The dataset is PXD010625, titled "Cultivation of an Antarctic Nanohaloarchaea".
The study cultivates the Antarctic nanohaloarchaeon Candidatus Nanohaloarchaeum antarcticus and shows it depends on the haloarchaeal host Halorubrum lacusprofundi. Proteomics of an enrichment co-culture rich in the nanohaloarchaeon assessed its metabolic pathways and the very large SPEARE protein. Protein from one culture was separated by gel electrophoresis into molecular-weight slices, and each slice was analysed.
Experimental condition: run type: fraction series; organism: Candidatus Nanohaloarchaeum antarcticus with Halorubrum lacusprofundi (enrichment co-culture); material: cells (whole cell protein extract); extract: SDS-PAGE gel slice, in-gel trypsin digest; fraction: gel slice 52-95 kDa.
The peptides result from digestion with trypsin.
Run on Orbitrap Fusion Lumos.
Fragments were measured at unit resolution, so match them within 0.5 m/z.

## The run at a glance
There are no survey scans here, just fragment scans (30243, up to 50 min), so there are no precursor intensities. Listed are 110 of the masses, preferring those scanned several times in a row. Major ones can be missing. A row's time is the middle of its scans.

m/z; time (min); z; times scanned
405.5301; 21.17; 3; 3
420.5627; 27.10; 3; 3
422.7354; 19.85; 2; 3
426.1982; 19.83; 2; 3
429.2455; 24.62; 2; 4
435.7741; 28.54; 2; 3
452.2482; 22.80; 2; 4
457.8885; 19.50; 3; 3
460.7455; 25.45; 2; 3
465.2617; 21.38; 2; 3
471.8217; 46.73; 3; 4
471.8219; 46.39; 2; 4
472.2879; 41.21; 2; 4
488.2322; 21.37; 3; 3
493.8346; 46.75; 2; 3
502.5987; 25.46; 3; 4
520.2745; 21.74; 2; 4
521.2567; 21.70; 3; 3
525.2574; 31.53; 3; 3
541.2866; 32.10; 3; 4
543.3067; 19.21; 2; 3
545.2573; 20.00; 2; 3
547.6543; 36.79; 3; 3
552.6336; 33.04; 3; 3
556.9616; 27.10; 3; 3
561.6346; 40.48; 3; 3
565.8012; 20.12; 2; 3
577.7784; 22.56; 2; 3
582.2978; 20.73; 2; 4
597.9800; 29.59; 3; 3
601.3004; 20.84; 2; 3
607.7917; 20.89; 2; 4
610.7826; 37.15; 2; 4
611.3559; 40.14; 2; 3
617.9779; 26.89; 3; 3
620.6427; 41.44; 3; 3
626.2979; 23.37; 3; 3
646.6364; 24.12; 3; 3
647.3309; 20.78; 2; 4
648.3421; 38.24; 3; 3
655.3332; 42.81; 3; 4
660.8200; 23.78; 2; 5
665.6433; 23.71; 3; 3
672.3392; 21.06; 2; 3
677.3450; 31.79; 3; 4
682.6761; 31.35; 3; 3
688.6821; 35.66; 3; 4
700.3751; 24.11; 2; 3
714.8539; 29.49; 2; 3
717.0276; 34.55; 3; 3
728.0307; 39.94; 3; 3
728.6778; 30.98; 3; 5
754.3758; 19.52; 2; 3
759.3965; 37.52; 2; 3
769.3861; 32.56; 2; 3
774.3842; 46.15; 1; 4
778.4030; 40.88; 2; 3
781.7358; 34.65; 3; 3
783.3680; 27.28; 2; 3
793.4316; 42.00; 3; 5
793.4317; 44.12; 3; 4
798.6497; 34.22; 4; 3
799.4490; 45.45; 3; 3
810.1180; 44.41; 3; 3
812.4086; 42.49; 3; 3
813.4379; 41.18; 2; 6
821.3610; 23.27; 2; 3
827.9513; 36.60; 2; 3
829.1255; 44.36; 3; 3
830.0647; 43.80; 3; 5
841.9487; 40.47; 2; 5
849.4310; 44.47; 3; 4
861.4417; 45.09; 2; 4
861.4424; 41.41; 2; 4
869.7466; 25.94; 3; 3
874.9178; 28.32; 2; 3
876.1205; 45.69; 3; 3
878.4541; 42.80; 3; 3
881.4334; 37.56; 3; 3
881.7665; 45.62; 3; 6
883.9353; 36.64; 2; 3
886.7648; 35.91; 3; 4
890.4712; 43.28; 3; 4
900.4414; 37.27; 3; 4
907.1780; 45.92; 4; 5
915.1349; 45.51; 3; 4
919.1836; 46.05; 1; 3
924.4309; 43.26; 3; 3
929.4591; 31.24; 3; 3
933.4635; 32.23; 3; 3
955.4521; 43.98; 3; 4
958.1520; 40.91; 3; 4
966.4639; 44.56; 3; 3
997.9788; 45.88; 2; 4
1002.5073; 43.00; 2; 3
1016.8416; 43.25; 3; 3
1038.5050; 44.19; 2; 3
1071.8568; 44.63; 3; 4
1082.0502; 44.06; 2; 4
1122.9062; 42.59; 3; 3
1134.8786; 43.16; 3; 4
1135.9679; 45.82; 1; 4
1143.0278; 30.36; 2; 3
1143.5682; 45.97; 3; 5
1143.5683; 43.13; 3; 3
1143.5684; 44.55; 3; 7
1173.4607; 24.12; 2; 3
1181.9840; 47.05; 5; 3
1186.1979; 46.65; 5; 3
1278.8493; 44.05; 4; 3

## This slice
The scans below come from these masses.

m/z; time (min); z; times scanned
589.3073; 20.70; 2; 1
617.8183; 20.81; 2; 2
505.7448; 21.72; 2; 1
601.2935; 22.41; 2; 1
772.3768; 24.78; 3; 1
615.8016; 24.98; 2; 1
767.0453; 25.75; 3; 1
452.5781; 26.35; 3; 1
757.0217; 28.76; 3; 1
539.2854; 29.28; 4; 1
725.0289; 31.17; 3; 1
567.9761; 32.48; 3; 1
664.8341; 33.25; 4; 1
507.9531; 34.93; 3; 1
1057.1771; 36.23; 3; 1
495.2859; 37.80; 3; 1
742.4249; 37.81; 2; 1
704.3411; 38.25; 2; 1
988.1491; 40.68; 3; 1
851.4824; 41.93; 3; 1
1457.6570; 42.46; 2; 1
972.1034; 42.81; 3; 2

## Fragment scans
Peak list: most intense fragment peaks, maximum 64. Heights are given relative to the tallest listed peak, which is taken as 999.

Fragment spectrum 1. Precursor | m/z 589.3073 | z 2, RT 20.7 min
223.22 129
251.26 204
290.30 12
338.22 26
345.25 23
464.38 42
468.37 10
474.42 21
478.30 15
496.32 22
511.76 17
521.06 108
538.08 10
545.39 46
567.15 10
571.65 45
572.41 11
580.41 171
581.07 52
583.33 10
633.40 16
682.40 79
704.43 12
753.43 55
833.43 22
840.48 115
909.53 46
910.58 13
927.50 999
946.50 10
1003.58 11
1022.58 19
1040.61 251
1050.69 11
Best candidate: HLSSAHAELGR
Posterior probability: 0.99
Competing matches: none
Fragment assignments: 927.50 -> y9, 1040.61 -> y10, 251.26 -> b2, 580.41 -> precursor-H2O^2+, 223.22 -> a2, 840.48 -> y8, 521.06 -> y10^2+, 682.40 -> y6, 753.43 -> y7, 909.53 -> y9-H2O, 545.39 -> y5, 464.38 -> y9^2+, 338.22 -> b3, 345.25 -> y3, 833.43 -> b8, 496.32 -> b5, 474.42 -> y4, 1022.58 -> y10-H2O, 478.30 -> b5-H2O, 704.43 -> b7, 1003.58 -> b10, 946.50 -> b9

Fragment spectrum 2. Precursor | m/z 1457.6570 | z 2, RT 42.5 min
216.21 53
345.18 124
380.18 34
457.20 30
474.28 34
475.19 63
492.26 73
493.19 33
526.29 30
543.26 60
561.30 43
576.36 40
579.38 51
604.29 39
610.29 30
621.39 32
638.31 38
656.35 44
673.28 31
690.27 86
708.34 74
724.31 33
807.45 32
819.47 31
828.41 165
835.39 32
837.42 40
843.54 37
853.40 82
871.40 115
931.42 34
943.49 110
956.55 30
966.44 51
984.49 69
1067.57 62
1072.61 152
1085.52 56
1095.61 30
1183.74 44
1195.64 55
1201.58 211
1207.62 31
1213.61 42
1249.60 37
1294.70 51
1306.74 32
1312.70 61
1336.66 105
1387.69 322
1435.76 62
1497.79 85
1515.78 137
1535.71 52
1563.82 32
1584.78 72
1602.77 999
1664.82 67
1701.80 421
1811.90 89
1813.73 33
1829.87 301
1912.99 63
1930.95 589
Best candidate: SQEFSEYLTQVSQWEEDRYLETF
Posterior probability: 0.99
Competing matches: none
Fragment assignments: 1602.77 -> y12, 1930.95 -> y15, 1701.80 -> y13, 1387.69 -> y10, 1829.87 -> y14, 1201.58 -> y9, 828.41 -> y6, 1072.61 -> y8, 1515.78 -> y11, 345.18 -> b3, 871.40 -> b7, 943.49 -> y7, 1811.90 -> y14-H2O, 690.27 -> b6-H2O, 1497.79 -> y11-H2O, 853.40 -> b7-H2O, 708.34 -> b6, 492.26 -> b4, 1584.78 -> y12-H2O, 984.49 -> b8, 475.19 -> b4-NH3, 1912.99 -> y15-H2O, 1067.57 -> b9-H2O, 1312.70 -> b11, 1085.52 -> b9, 1195.64 -> b10-H2O, 216.21 -> b2, 1294.70 -> b11-H2O, 579.38 -> b5, 966.44 -> b8-H2O, 561.30 -> b5-H2O, 1213.61 -> b10, 843.54 -> a7, 474.28 -> b4-H2O, 493.19 -> b4 isotope, 956.55 -> a8

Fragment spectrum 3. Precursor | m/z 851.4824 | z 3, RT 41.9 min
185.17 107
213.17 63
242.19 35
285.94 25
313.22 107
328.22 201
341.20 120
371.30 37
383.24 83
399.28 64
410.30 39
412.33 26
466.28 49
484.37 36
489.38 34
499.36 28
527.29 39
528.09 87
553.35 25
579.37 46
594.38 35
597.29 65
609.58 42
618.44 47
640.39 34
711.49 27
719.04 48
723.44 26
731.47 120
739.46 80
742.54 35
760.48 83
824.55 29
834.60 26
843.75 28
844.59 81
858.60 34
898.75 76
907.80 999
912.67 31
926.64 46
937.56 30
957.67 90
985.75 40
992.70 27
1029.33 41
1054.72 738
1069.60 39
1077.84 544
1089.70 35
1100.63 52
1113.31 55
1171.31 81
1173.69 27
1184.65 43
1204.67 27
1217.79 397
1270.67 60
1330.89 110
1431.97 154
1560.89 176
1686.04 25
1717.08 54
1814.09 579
Best candidate: LVDAPSGVPGVETLYPLLLESVRK
Posterior probability: 0.99
Competing matches: none
Fragment assignments: 907.80 -> y16^2+, 1054.72 -> y9, 1814.09 -> y16, 1077.84 -> y20^2+, 1217.79 -> y10, 328.22 -> b3, 1560.89 -> y13, 1431.97 -> y12, 731.47 -> y6, 1330.89 -> y11, 185.17 -> a2, 957.67 -> y8, 528.09 -> y9^2+, 844.59 -> y7, 739.46 -> b8, 898.75 -> y16-H2O^2+, 399.28 -> b4, 213.17 -> b2, 1113.31 -> y21^2+, 1717.08 -> y15, 618.44 -> y5, 609.58 -> y10^2+, 1029.33 -> y19^2+, 985.75 -> y18^2+, 371.30 -> a4, 489.38 -> y4, 640.39 -> b7, 1204.67 -> b13-H2O, 992.70 -> b11, 711.49 -> a8

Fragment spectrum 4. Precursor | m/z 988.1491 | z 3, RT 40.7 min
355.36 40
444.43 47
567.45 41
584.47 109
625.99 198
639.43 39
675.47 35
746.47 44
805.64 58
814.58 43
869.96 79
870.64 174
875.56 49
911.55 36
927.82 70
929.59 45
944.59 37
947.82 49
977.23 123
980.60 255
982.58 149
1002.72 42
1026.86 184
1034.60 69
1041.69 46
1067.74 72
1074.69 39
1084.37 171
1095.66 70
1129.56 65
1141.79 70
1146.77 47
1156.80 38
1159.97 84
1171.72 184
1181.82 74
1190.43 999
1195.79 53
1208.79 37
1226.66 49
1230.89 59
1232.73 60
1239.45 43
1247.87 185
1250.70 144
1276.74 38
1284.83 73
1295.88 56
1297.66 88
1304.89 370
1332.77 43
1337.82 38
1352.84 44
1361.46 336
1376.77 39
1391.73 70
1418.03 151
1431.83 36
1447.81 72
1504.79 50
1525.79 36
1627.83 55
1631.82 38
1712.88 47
Best candidate: KLINDPDDVVDEMLDGMTAAYPDRLR
Posterior probability: 0.99
Competing matches: none
Fragment assignments: 1190.43 -> y21^2+, 1304.89 -> y23^2+, 1361.46 -> y24^2+, 625.99 -> y11^2+, 1247.87 -> y22^2+, 1026.86 -> y18^2+, 1084.37 -> y19^2+, 1418.03 -> y25^2+, 1250.70 -> y11, 977.23 -> y17^2+, 584.47 -> b5, 869.96 -> y15^2+, 1141.79 -> y20^2+, 1232.73 -> y11-H2O, 805.64 -> y14^2+, 444.43 -> y3, 1712.88 -> b15, 355.36 -> b3, 639.43 -> y5-NH3, 944.59 -> y8-NH3, 911.55 -> b8

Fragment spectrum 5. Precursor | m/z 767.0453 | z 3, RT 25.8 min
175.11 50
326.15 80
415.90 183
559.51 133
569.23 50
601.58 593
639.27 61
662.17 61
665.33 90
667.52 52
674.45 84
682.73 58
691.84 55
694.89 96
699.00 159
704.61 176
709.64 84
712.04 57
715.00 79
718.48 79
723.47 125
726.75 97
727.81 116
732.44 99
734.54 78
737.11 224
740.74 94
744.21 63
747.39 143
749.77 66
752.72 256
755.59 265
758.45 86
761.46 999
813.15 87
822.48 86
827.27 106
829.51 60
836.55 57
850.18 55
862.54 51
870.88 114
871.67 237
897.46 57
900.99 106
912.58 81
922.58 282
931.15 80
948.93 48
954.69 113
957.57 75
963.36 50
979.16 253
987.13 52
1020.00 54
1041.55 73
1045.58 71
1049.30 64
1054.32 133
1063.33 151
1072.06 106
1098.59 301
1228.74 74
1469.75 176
Best candidate: MGHLTATDRDANADRDALLSR
Posterior probability: 0.99
Competing matches: none
Fragment assignments: 761.46 -> precursor-H2O^3+, 601.58 -> y11^2+, 1098.59 -> b10, 737.11 -> y13^2+, 415.90 -> y7^2+, 704.61 -> y19^3+, 1469.75 -> b14, 1063.33 -> b20^2+, 1054.32 -> b20-H2O^2+, 559.51 -> y5, 723.47 -> y20^3+, 870.88 -> b16^2+, 827.27 -> b8, 674.45 -> y6, 326.15 -> b3, 931.15 -> y17^2+, 897.46 -> b17-H2O^2+, 963.36 -> b18^2+, 175.11 -> y1

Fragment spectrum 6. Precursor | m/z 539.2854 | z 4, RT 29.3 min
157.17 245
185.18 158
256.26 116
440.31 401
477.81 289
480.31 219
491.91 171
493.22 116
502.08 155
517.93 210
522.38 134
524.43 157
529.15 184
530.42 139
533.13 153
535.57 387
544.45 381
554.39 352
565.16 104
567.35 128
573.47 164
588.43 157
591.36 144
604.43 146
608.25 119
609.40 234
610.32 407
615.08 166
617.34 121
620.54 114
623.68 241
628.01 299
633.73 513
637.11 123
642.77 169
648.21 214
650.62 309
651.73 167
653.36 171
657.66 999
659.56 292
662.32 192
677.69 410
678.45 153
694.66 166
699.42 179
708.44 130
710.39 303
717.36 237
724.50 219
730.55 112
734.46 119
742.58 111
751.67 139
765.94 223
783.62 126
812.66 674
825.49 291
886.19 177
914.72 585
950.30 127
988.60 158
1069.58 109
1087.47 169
Best candidate: ALAAGFGGDRLHYTAVNPPAR
Posterior probability: 0.99
Competing matches: none
Fragment assignments: 657.66 -> y19^3+, 812.66 -> y15^2+, 914.72 -> y17^2+, 633.73 -> y18^3+, 610.32 -> y17^3+, 440.31 -> y4, 554.39 -> y5, 825.49 -> y8, 157.17 -> a2 or y1-H2O, 724.50 -> y7, 886.19 -> y16^2+, 653.36 -> y6, 185.18 -> b2, 988.60 -> y9, 588.43 -> b7, 591.36 -> y16^3+, 751.67 -> b15^2+, 950.30 -> y18^2+, 256.26 -> b3

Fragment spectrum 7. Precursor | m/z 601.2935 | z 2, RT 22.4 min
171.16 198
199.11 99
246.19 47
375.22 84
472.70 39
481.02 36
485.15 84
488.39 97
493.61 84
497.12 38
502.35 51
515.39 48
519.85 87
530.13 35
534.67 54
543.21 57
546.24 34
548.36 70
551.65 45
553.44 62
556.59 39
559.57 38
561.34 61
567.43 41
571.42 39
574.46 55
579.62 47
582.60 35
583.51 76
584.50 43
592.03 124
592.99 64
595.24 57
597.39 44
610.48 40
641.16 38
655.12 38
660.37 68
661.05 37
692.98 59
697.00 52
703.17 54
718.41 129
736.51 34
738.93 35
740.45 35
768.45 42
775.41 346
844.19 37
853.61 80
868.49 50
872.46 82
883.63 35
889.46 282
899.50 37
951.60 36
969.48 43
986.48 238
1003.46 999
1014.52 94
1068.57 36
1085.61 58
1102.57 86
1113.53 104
Best candidate: VVNNGDDIEAR
Posterior probability: 0.99
Competing matches: none
Fragment assignments: 1003.46 -> y9, 775.41 -> y7, 889.46 -> y8, 986.48 -> y9-NH3, 171.16 -> a2, 718.41 -> y6, 199.11 -> b2, 488.39 -> y4, 1102.57 -> y10, 375.22 -> y3, 872.46 -> y8-NH3, 1085.61 -> y10-NH3, 502.35 -> y9^2+, 246.19 -> y2

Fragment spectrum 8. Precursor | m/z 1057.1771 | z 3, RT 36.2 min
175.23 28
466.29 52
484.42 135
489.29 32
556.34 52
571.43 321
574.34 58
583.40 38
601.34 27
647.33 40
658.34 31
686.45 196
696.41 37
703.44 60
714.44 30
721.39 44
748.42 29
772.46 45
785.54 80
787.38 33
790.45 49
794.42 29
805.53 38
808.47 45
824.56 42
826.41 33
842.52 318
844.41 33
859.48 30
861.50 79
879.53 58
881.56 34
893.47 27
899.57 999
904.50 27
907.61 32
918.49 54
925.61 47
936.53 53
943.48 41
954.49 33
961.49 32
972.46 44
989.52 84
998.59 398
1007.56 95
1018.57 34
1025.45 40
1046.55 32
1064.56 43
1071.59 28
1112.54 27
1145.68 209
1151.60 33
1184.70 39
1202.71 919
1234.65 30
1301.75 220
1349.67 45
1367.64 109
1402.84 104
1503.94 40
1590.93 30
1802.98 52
Best candidate: LTETEFSAGAGSTDPDSTTVGFVGGVDSPVIR
Posterior probability: 0.99
Competing matches: none
Fragment assignments: 899.57 -> y9, 1202.71 -> y12, 998.59 -> y10, 571.43 -> y5, 842.52 -> y8, 1301.75 -> y13, 1145.68 -> y11, 686.45 -> y6, 484.42 -> y4, 1367.64 -> b14, 1402.84 -> y14, 1007.56 -> b10, 989.52 -> b10-H2O, 785.54 -> y7, 861.50 -> b8-H2O, 703.44 -> b6-H2O, 879.53 -> b8, 574.34 -> b5, 918.49 -> b9-H2O, 936.53 -> b9, 556.34 -> b5-H2O, 466.29 -> y4-H2O, 1802.98 -> y18, 1349.67 -> b14-H2O, 808.47 -> b7, 721.39 -> b6, 1064.56 -> b11, 824.56 -> y8-H2O, 1503.94 -> y15, 881.56 -> y9-H2O, 1151.60 -> b12, 1046.55 -> b11-H2O, 1590.93 -> y16, 1234.65 -> b13-H2O, 175.23 -> y1

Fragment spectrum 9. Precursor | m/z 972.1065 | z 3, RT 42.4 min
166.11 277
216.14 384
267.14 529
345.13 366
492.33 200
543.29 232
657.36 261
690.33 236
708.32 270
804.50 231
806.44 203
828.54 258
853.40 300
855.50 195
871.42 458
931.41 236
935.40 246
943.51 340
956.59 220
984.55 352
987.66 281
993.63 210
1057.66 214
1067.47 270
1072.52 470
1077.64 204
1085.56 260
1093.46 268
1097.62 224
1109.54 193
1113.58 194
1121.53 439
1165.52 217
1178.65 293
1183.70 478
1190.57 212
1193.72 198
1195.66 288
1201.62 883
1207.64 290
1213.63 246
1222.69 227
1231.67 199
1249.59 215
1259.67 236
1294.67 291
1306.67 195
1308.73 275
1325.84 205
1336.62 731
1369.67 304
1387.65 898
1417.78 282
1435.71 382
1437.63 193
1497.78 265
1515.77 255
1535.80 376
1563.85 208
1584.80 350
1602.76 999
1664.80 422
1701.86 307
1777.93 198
The same neutral mass as scan 2, in a different charge state and at about the same time. Recurring here: scan 2's y6, y7, y8, y9, y10, y11, y12 and y13.
Best candidate: SQEFSEYLTQVSQWEEDRYLETF
Posterior probability: 0.99
Competing matches: none
Fragment assignments: 1602.76 -> y12, 1387.65 -> y10, 1201.62 -> y9, 267.14 -> y2, 1072.52 -> y8, 871.42 -> b7, 216.14 -> b2, 345.13 -> b3, 984.55 -> b8, 943.51 -> y7, 1701.86 -> y13, 1369.67 -> y10-H2O, 853.40 -> b7-H2O, 1294.67 -> b11-H2O, 166.11 -> y1, 1067.47 -> b9-H2O, 708.32 -> b6, 1085.56 -> b9, 828.54 -> y6, 1515.77 -> y11, 1213.63 -> b10, 690.33 -> b6-H2O, 543.29 -> b9^2+, 492.33 -> b4

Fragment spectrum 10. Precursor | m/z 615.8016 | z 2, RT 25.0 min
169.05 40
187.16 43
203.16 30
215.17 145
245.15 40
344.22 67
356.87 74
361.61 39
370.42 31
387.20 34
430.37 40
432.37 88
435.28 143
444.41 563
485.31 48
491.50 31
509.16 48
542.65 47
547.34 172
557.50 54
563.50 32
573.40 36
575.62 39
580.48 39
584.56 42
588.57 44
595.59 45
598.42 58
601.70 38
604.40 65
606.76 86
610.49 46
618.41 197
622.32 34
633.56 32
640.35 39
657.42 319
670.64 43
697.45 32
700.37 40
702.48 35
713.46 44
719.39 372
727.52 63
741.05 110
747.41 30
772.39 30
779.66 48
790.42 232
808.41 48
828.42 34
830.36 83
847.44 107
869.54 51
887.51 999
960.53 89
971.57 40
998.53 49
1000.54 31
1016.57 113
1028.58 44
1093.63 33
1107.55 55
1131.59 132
Best candidate: VDEPATADSLGR
Posterior probability: 0.99
Competing matches: none
Fragment assignments: 887.51 -> y9, 444.41 -> y9^2+, 719.39 -> y7, 790.42 -> y8, 618.41 -> y6, 547.34 -> y5, 215.17 -> b2, 435.28 -> y9-H2O^2+, 1131.59 -> y11, 1016.57 -> y10, 432.37 -> y4, 606.76 -> precursor-H2O^2+, 344.22 -> b3, 869.54 -> y9-H2O, 998.53 -> y10-H2O, 1028.58 -> a11, 187.16 -> a2, 971.57 -> a10, 702.48 -> y7-NH3, 772.39 -> y8-H2O

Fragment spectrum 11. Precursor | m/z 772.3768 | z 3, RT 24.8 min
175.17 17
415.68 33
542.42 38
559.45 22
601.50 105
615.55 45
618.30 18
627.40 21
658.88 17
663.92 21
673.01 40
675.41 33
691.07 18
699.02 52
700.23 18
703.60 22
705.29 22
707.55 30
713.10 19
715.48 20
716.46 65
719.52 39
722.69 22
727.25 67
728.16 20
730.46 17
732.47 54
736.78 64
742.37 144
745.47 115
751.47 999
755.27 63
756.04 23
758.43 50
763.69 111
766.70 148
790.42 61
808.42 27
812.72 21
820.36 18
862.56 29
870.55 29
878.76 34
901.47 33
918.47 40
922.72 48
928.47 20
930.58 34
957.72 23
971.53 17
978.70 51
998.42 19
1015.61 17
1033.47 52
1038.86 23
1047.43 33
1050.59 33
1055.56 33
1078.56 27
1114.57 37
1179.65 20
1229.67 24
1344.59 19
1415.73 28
Compared with scan 5, this peptide measures about 15.99 Da heavier. The peaks in common include that scan's y1, y5 and y11^2+. Moved by the same mass: scan 5's b10 to 1114.57.
Best candidate: M(ox)GHLTATDRDANADRDALLSR
Posterior probability: 0.99
Competing matches: none
Fragment assignments: 766.70 -> precursor-H2O^3+, 601.50 -> y11^2+, 1114.57 -> b10, 559.45 -> y5, 627.40 -> b6, 928.47 -> y8-NH3, 175.17 -> y1

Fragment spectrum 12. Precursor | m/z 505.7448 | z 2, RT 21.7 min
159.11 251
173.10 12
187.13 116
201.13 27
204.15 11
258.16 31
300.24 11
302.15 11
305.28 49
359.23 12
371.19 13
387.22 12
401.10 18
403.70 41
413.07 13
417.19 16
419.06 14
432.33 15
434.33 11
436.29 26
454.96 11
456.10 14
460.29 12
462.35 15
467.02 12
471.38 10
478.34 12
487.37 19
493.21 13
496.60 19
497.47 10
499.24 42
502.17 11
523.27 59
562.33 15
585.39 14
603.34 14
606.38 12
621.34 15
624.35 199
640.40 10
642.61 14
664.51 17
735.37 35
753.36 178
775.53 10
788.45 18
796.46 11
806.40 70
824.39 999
Best candidate: SVAETSMTGK
Posterior probability: 0.99
Competing matches: none
Fragment assignments: 824.39 -> y8, 159.11 -> a2, 624.35 -> y6, 753.36 -> y7, 187.13 -> b2, 806.40 -> y8-H2O, 523.27 -> y5, 305.28 -> y3, 403.70 -> y8-H2O^2+, 735.37 -> y7-H2O, 258.16 -> b3, 436.29 -> y4

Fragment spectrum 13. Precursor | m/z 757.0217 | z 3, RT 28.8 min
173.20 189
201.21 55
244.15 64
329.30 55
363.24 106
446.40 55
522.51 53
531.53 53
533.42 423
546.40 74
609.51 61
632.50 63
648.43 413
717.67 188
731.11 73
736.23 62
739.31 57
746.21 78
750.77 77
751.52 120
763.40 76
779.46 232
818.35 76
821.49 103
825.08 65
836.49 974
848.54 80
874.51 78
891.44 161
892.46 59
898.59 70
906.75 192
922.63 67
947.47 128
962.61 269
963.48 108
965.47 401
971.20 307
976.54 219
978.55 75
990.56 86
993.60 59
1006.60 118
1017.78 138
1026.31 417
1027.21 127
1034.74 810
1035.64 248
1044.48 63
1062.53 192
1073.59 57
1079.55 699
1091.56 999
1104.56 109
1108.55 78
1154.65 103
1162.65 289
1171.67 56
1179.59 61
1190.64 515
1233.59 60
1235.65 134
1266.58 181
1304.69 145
Best candidate: SIQEYRDAAGVNEGMDGLSTR
Posterior probability: 0.99
Competing matches: none
Fragment assignments: 1091.56 -> b10 or y20^2+, 836.49 -> y8, 1034.74 -> b9 or y19^2+, 1079.55 -> y10, 1190.64 -> b11, 533.42 -> y5, 648.43 -> y6, 965.47 -> y9, 971.20 -> y18^2+, 779.46 -> y7, 906.75 -> y17^2+, 1062.53 -> y10-NH3, 173.20 -> a2, 717.67 -> b13^2+, 1304.69 -> b12, 1235.65 -> y12, 947.47 -> y9-H2O, 1006.60 -> a9, 363.24 -> y3, 746.21 -> b14^2+, 874.51 -> b7-H2O, 546.40 -> b10^2+, 825.08 -> y16^2+, 609.51 -> y12-H2O^2+, 1073.59 -> b10-H2O, 201.21 -> b2, 329.30 -> b3

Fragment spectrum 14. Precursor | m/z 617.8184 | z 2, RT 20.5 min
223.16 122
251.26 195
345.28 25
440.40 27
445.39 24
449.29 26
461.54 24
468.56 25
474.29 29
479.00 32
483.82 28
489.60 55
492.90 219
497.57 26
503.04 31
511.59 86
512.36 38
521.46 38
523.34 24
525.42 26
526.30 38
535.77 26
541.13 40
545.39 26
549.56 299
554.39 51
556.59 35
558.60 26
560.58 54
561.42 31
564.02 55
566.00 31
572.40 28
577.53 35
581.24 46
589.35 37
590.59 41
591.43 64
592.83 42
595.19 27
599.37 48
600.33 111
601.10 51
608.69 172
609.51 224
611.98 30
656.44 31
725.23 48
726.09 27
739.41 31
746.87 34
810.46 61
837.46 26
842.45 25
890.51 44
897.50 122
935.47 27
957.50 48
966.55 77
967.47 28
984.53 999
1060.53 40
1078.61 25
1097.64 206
Against scan 1, this peptide measures about 57.02 Da heavier. Shared peaks include scan 1's b2, y3, y4 and y5. Shifted by that mass: scan 1's b8 to 890.51, b10 to 1060.53, y6 to 739.41, y7 to 810.46, y8 to 897.50.
Best candidate: HLSSAH(cam)AELGR
Posterior probability: 0.90
Competing matches: none
Fragment assignments: 984.53 -> y9, 549.56 -> y10^2+, 492.90 -> y9^2+, 1097.64 -> y10, 251.26 -> b2, 608.69 -> precursor-H2O^2+, 223.16 -> a2, 897.50 -> y8, 966.55 -> y9-H2O, 810.46 -> y7, 890.51 -> b8, 1060.53 -> b10, 739.41 -> y6, 474.29 -> y4, 449.29 -> y8^2+, 545.39 -> y5, 345.28 -> y3

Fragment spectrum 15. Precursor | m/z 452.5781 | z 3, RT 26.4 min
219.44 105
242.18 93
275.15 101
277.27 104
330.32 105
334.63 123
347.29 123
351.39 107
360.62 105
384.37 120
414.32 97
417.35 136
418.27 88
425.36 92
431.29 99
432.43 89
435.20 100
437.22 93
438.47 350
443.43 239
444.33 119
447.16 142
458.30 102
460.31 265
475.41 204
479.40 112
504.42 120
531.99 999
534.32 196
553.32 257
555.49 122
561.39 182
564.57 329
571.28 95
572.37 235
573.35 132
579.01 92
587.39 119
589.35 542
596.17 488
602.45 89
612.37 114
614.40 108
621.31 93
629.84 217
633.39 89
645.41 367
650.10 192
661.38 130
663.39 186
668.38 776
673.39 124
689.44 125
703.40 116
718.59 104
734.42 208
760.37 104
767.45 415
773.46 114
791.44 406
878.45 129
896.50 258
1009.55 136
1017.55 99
Best candidate: KAFLEVDDYKK
Posterior probability: 0.99
Competing matches: none
Fragment assignments: 668.38 -> y5, 589.35 -> b5, 767.45 -> y6, 438.47 -> y3, 460.31 -> b4, 896.50 -> y7, 553.32 -> y4, 1009.55 -> y8, 347.29 -> b3, 334.63 -> y5^2+, 384.37 -> y6^2+, 614.40 -> y10^2+, 275.15 -> y2, 579.01 -> y9^2+

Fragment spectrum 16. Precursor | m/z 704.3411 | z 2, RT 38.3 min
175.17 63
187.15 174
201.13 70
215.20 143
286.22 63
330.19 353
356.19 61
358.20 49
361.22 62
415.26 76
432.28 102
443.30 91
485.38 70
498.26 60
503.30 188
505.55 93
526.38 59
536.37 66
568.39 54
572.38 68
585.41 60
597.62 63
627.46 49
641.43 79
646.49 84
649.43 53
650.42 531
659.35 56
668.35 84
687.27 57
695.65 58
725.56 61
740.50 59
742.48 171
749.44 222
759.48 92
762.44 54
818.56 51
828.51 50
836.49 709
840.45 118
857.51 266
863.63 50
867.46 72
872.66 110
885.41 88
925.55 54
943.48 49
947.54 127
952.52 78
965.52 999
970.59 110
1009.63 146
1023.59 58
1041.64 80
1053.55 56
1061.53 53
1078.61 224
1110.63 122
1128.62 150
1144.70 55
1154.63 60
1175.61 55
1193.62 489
Best candidate: DVDIESVFAAADR
Posterior probability: 0.99
Competing matches: none
Fragment assignments: 965.52 -> y9, 836.49 -> y8, 650.42 -> y6, 1193.62 -> y11, 330.19 -> b3, 1078.61 -> y10, 749.44 -> y7, 503.30 -> y5, 187.15 -> a2, 215.20 -> b2, 947.54 -> y9-H2O, 432.28 -> y4, 443.30 -> b4, 641.43 -> b6-H2O, 485.38 -> y5-H2O, 572.38 -> b5, 175.17 -> y1, 361.22 -> y3, 740.50 -> b7-H2O, 659.35 -> b6, 1175.61 -> y11-H2O, 1061.53 -> y10-NH3, 818.56 -> y8-H2O

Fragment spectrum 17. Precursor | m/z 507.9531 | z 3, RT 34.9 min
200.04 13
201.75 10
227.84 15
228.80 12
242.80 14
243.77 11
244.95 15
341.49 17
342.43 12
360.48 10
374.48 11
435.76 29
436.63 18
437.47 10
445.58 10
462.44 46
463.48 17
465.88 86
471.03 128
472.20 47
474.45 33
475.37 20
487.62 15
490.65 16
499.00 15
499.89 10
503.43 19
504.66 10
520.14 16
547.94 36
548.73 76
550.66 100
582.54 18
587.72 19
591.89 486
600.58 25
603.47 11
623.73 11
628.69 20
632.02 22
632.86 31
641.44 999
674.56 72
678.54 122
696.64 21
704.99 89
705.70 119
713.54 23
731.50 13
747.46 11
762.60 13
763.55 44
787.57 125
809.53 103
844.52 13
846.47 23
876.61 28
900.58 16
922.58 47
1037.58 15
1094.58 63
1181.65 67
Best candidate: LKVSGDLMKDLFR
Posterior probability: 0.99
Competing matches: none
Fragment assignments: 678.54 -> y5, 809.53 -> y6, 550.66 -> y4, 704.99 -> y12^2+, 674.56 -> b12^2+, 1181.65 -> y10, 1094.58 -> y9, 922.58 -> y7, 547.94 -> y9^2+, 600.58 -> b6, 713.54 -> b7, 632.02 -> y11-H2O^2+

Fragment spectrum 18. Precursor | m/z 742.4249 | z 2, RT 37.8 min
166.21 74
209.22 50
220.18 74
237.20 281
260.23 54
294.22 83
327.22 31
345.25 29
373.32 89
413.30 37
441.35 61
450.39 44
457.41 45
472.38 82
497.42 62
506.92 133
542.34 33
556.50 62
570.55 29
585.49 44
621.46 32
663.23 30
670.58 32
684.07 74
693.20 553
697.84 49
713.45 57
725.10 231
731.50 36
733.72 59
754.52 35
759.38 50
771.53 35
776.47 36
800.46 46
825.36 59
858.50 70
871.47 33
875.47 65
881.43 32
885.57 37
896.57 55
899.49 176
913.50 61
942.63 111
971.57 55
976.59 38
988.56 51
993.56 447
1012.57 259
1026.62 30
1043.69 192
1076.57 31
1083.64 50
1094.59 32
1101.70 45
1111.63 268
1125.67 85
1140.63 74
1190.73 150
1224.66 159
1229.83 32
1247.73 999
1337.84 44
Best candidate: VHGFTGNWLVLIK
Posterior probability: 0.99
Competing matches: none
Fragment assignments: 1247.73 -> y11, 693.20 -> y12^2+, 237.20 -> b2, 1111.63 -> b10, 1012.57 -> b9, 1043.69 -> y9, 899.49 -> b8, 1224.66 -> b11, 1190.73 -> y10, 506.92 -> b9^2+, 942.63 -> y8, 373.32 -> y3, 294.22 -> b3, 472.38 -> y4, 220.18 -> b2-NH3, 441.35 -> b4, 713.45 -> b7, 260.23 -> y2, 209.22 -> a2, 1083.64 -> a10, 1337.84 -> b12, 585.49 -> y5, 885.57 -> y7, 413.30 -> a4, 754.52 -> y6-NH3, 771.53 -> y6, 542.34 -> b5, 871.47 -> a8, 1229.83 -> y11-H2O, 881.43 -> b8-H2O, 1094.59 -> b10-NH3, 1026.62 -> y9-NH3

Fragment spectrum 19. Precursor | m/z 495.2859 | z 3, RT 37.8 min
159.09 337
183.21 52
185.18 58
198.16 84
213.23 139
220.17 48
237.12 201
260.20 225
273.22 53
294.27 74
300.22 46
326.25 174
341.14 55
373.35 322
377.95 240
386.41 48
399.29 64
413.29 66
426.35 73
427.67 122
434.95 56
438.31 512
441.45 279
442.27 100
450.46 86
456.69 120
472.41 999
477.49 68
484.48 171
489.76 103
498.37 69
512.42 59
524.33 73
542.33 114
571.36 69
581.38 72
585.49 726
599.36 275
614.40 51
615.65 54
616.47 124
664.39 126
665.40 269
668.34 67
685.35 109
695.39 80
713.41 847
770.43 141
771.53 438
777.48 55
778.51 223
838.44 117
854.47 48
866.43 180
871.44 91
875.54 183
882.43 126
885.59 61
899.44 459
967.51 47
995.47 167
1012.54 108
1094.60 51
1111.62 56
The same neutral mass as scan 18, in a different charge state and at about the same time. Recurring here: that scan's b9, b10, y2, y3, y4, y5, y6 and y7.
Best candidate: VHGFTGNWLVLIK
Posterior probability: 0.99
Competing matches: none
Fragment assignments: 472.41 -> y4, 713.41 -> b7, 585.49 -> y5, 899.44 -> b8, 771.53 -> y6, 159.09 -> imm W, 373.35 -> y3, 441.45 -> b8-H2O^2+ or b4, 599.36 -> b6, 260.20 -> y2, 237.12 -> b2, 882.43 -> b8-NH3, 542.33 -> b5, 1012.54 -> b9, 450.46 -> b8^2+, 695.39 -> b7-H2O, 294.27 -> b3, 524.33 -> b5-H2O, 581.38 -> b6-H2O, 413.29 -> a4, 885.59 -> y7, 1111.62 -> b10, 1094.60 -> b10-NH3, 386.41 -> y6^2+, 300.22 -> b6^2+

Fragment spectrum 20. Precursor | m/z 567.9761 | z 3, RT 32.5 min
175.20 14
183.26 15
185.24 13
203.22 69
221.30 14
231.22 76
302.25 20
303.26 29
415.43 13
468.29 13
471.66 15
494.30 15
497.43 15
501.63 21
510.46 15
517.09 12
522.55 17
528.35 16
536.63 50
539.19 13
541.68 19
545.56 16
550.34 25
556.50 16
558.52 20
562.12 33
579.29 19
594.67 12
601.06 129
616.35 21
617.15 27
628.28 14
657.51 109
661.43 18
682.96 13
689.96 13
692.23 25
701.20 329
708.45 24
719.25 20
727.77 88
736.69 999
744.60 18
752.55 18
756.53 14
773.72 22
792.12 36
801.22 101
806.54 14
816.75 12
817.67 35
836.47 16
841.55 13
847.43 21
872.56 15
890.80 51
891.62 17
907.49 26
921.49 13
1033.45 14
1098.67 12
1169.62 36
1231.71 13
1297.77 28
Best candidate: TEASLEELLGRAEKR
Posterior probability: 0.99
Competing matches: none
Fragment assignments: 736.69 -> y13^2+, 701.20 -> y12^2+, 601.06 -> y10^2+, 657.51 -> y11^2+, 801.22 -> y14^2+, 727.77 -> y13-H2O^2+ or y13-NH3^2+, 231.22 -> b2, 203.22 -> a2, 536.63 -> y9^2+, 792.12 -> y14-H2O^2+, 562.12 -> precursor-H2O^3+, 303.26 -> y2, 302.25 -> b3

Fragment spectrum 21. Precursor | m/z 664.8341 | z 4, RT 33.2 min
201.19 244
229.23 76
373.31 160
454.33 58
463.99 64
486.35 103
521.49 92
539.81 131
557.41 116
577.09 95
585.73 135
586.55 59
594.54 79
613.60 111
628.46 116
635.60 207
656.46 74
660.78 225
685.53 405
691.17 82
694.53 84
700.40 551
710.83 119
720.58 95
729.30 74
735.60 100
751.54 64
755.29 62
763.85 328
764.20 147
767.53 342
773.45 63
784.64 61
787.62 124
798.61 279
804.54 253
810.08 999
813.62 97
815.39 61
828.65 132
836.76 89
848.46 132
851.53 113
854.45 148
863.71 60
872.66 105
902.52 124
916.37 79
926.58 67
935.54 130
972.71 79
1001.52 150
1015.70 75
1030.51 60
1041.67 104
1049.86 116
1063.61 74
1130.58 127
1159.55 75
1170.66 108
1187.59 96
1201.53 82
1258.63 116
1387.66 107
Best candidate: unassigned

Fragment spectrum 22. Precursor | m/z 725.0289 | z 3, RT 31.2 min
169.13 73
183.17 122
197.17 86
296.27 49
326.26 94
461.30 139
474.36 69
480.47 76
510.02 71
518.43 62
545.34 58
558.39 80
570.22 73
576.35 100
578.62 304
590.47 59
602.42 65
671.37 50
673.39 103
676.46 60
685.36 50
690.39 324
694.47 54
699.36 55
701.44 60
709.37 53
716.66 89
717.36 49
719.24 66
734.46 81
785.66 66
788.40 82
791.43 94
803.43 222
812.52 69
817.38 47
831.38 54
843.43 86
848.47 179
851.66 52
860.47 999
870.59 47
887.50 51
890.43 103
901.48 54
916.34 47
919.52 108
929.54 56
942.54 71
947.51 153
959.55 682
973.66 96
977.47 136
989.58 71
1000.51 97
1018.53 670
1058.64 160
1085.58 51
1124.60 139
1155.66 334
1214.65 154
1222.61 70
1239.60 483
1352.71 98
Best candidate: VMDKAMDVGAPVVGLNDSAGAR
Posterior probability: 0.99
Competing matches: none
Fragment assignments: 860.47 -> y9, 959.55 -> y10, 1018.53 -> b10, 1155.66 -> y12, 690.39 -> y7, 578.62 -> y12^2+, 803.43 -> y8, 1058.64 -> y11, 1214.65 -> b12, 947.51 -> b9, 461.30 -> y5, 919.52 -> a9, 890.43 -> b8, 673.39 -> y7-NH3, 576.35 -> y6, 1352.71 -> b14-H2O, 791.43 -> b7, 843.43 -> y9-NH3, 558.39 -> b11^2+ or y6-H2O, 480.47 -> y10^2+, 942.54 -> y10-NH3, 510.02 -> b10^2+, 719.24 -> precursor-H2O^3+, 676.46 -> b6, 545.34 -> b5, 929.54 -> b9-H2O

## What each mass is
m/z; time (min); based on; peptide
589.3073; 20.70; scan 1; HLSSAHAELGR
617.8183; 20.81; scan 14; HLSSAH(cam)AELGR
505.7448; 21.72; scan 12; SVAETSMTGK
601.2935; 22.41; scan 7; VVNNGDDIEAR
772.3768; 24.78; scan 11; M(ox)GHLTATDRDANADRDALLSR
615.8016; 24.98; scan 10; VDEPATADSLGR
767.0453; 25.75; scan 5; MGHLTATDRDANADRDALLSR
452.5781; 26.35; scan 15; KAFLEVDDYKK
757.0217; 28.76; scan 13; SIQEYRDAAGVNEGMDGLSTR
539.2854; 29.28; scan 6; ALAAGFGGDRLHYTAVNPPAR
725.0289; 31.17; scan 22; VMDKAMDVGAPVVGLNDSAGAR
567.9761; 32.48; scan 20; TEASLEELLGRAEKR
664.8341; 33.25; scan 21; unassigned
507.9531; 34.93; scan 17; LKVSGDLMKDLFR
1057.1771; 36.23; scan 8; LTETEFSAGAGSTDPDSTTVGFVGGVDSPVIR
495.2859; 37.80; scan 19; VHGFTGNWLVLIK
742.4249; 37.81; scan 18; VHGFTGNWLVLIK
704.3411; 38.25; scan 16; DVDIESVFAAADR
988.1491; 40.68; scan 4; KLINDPDDVVDEMLDGMTAAYPDRLR
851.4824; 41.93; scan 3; LVDAPSGVPGVETLYPLLLESVRK
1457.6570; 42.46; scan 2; SQEFSEYLTQVSQWEEDRYLETF
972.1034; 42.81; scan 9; SQEFSEYLTQVSQWEEDRYLETF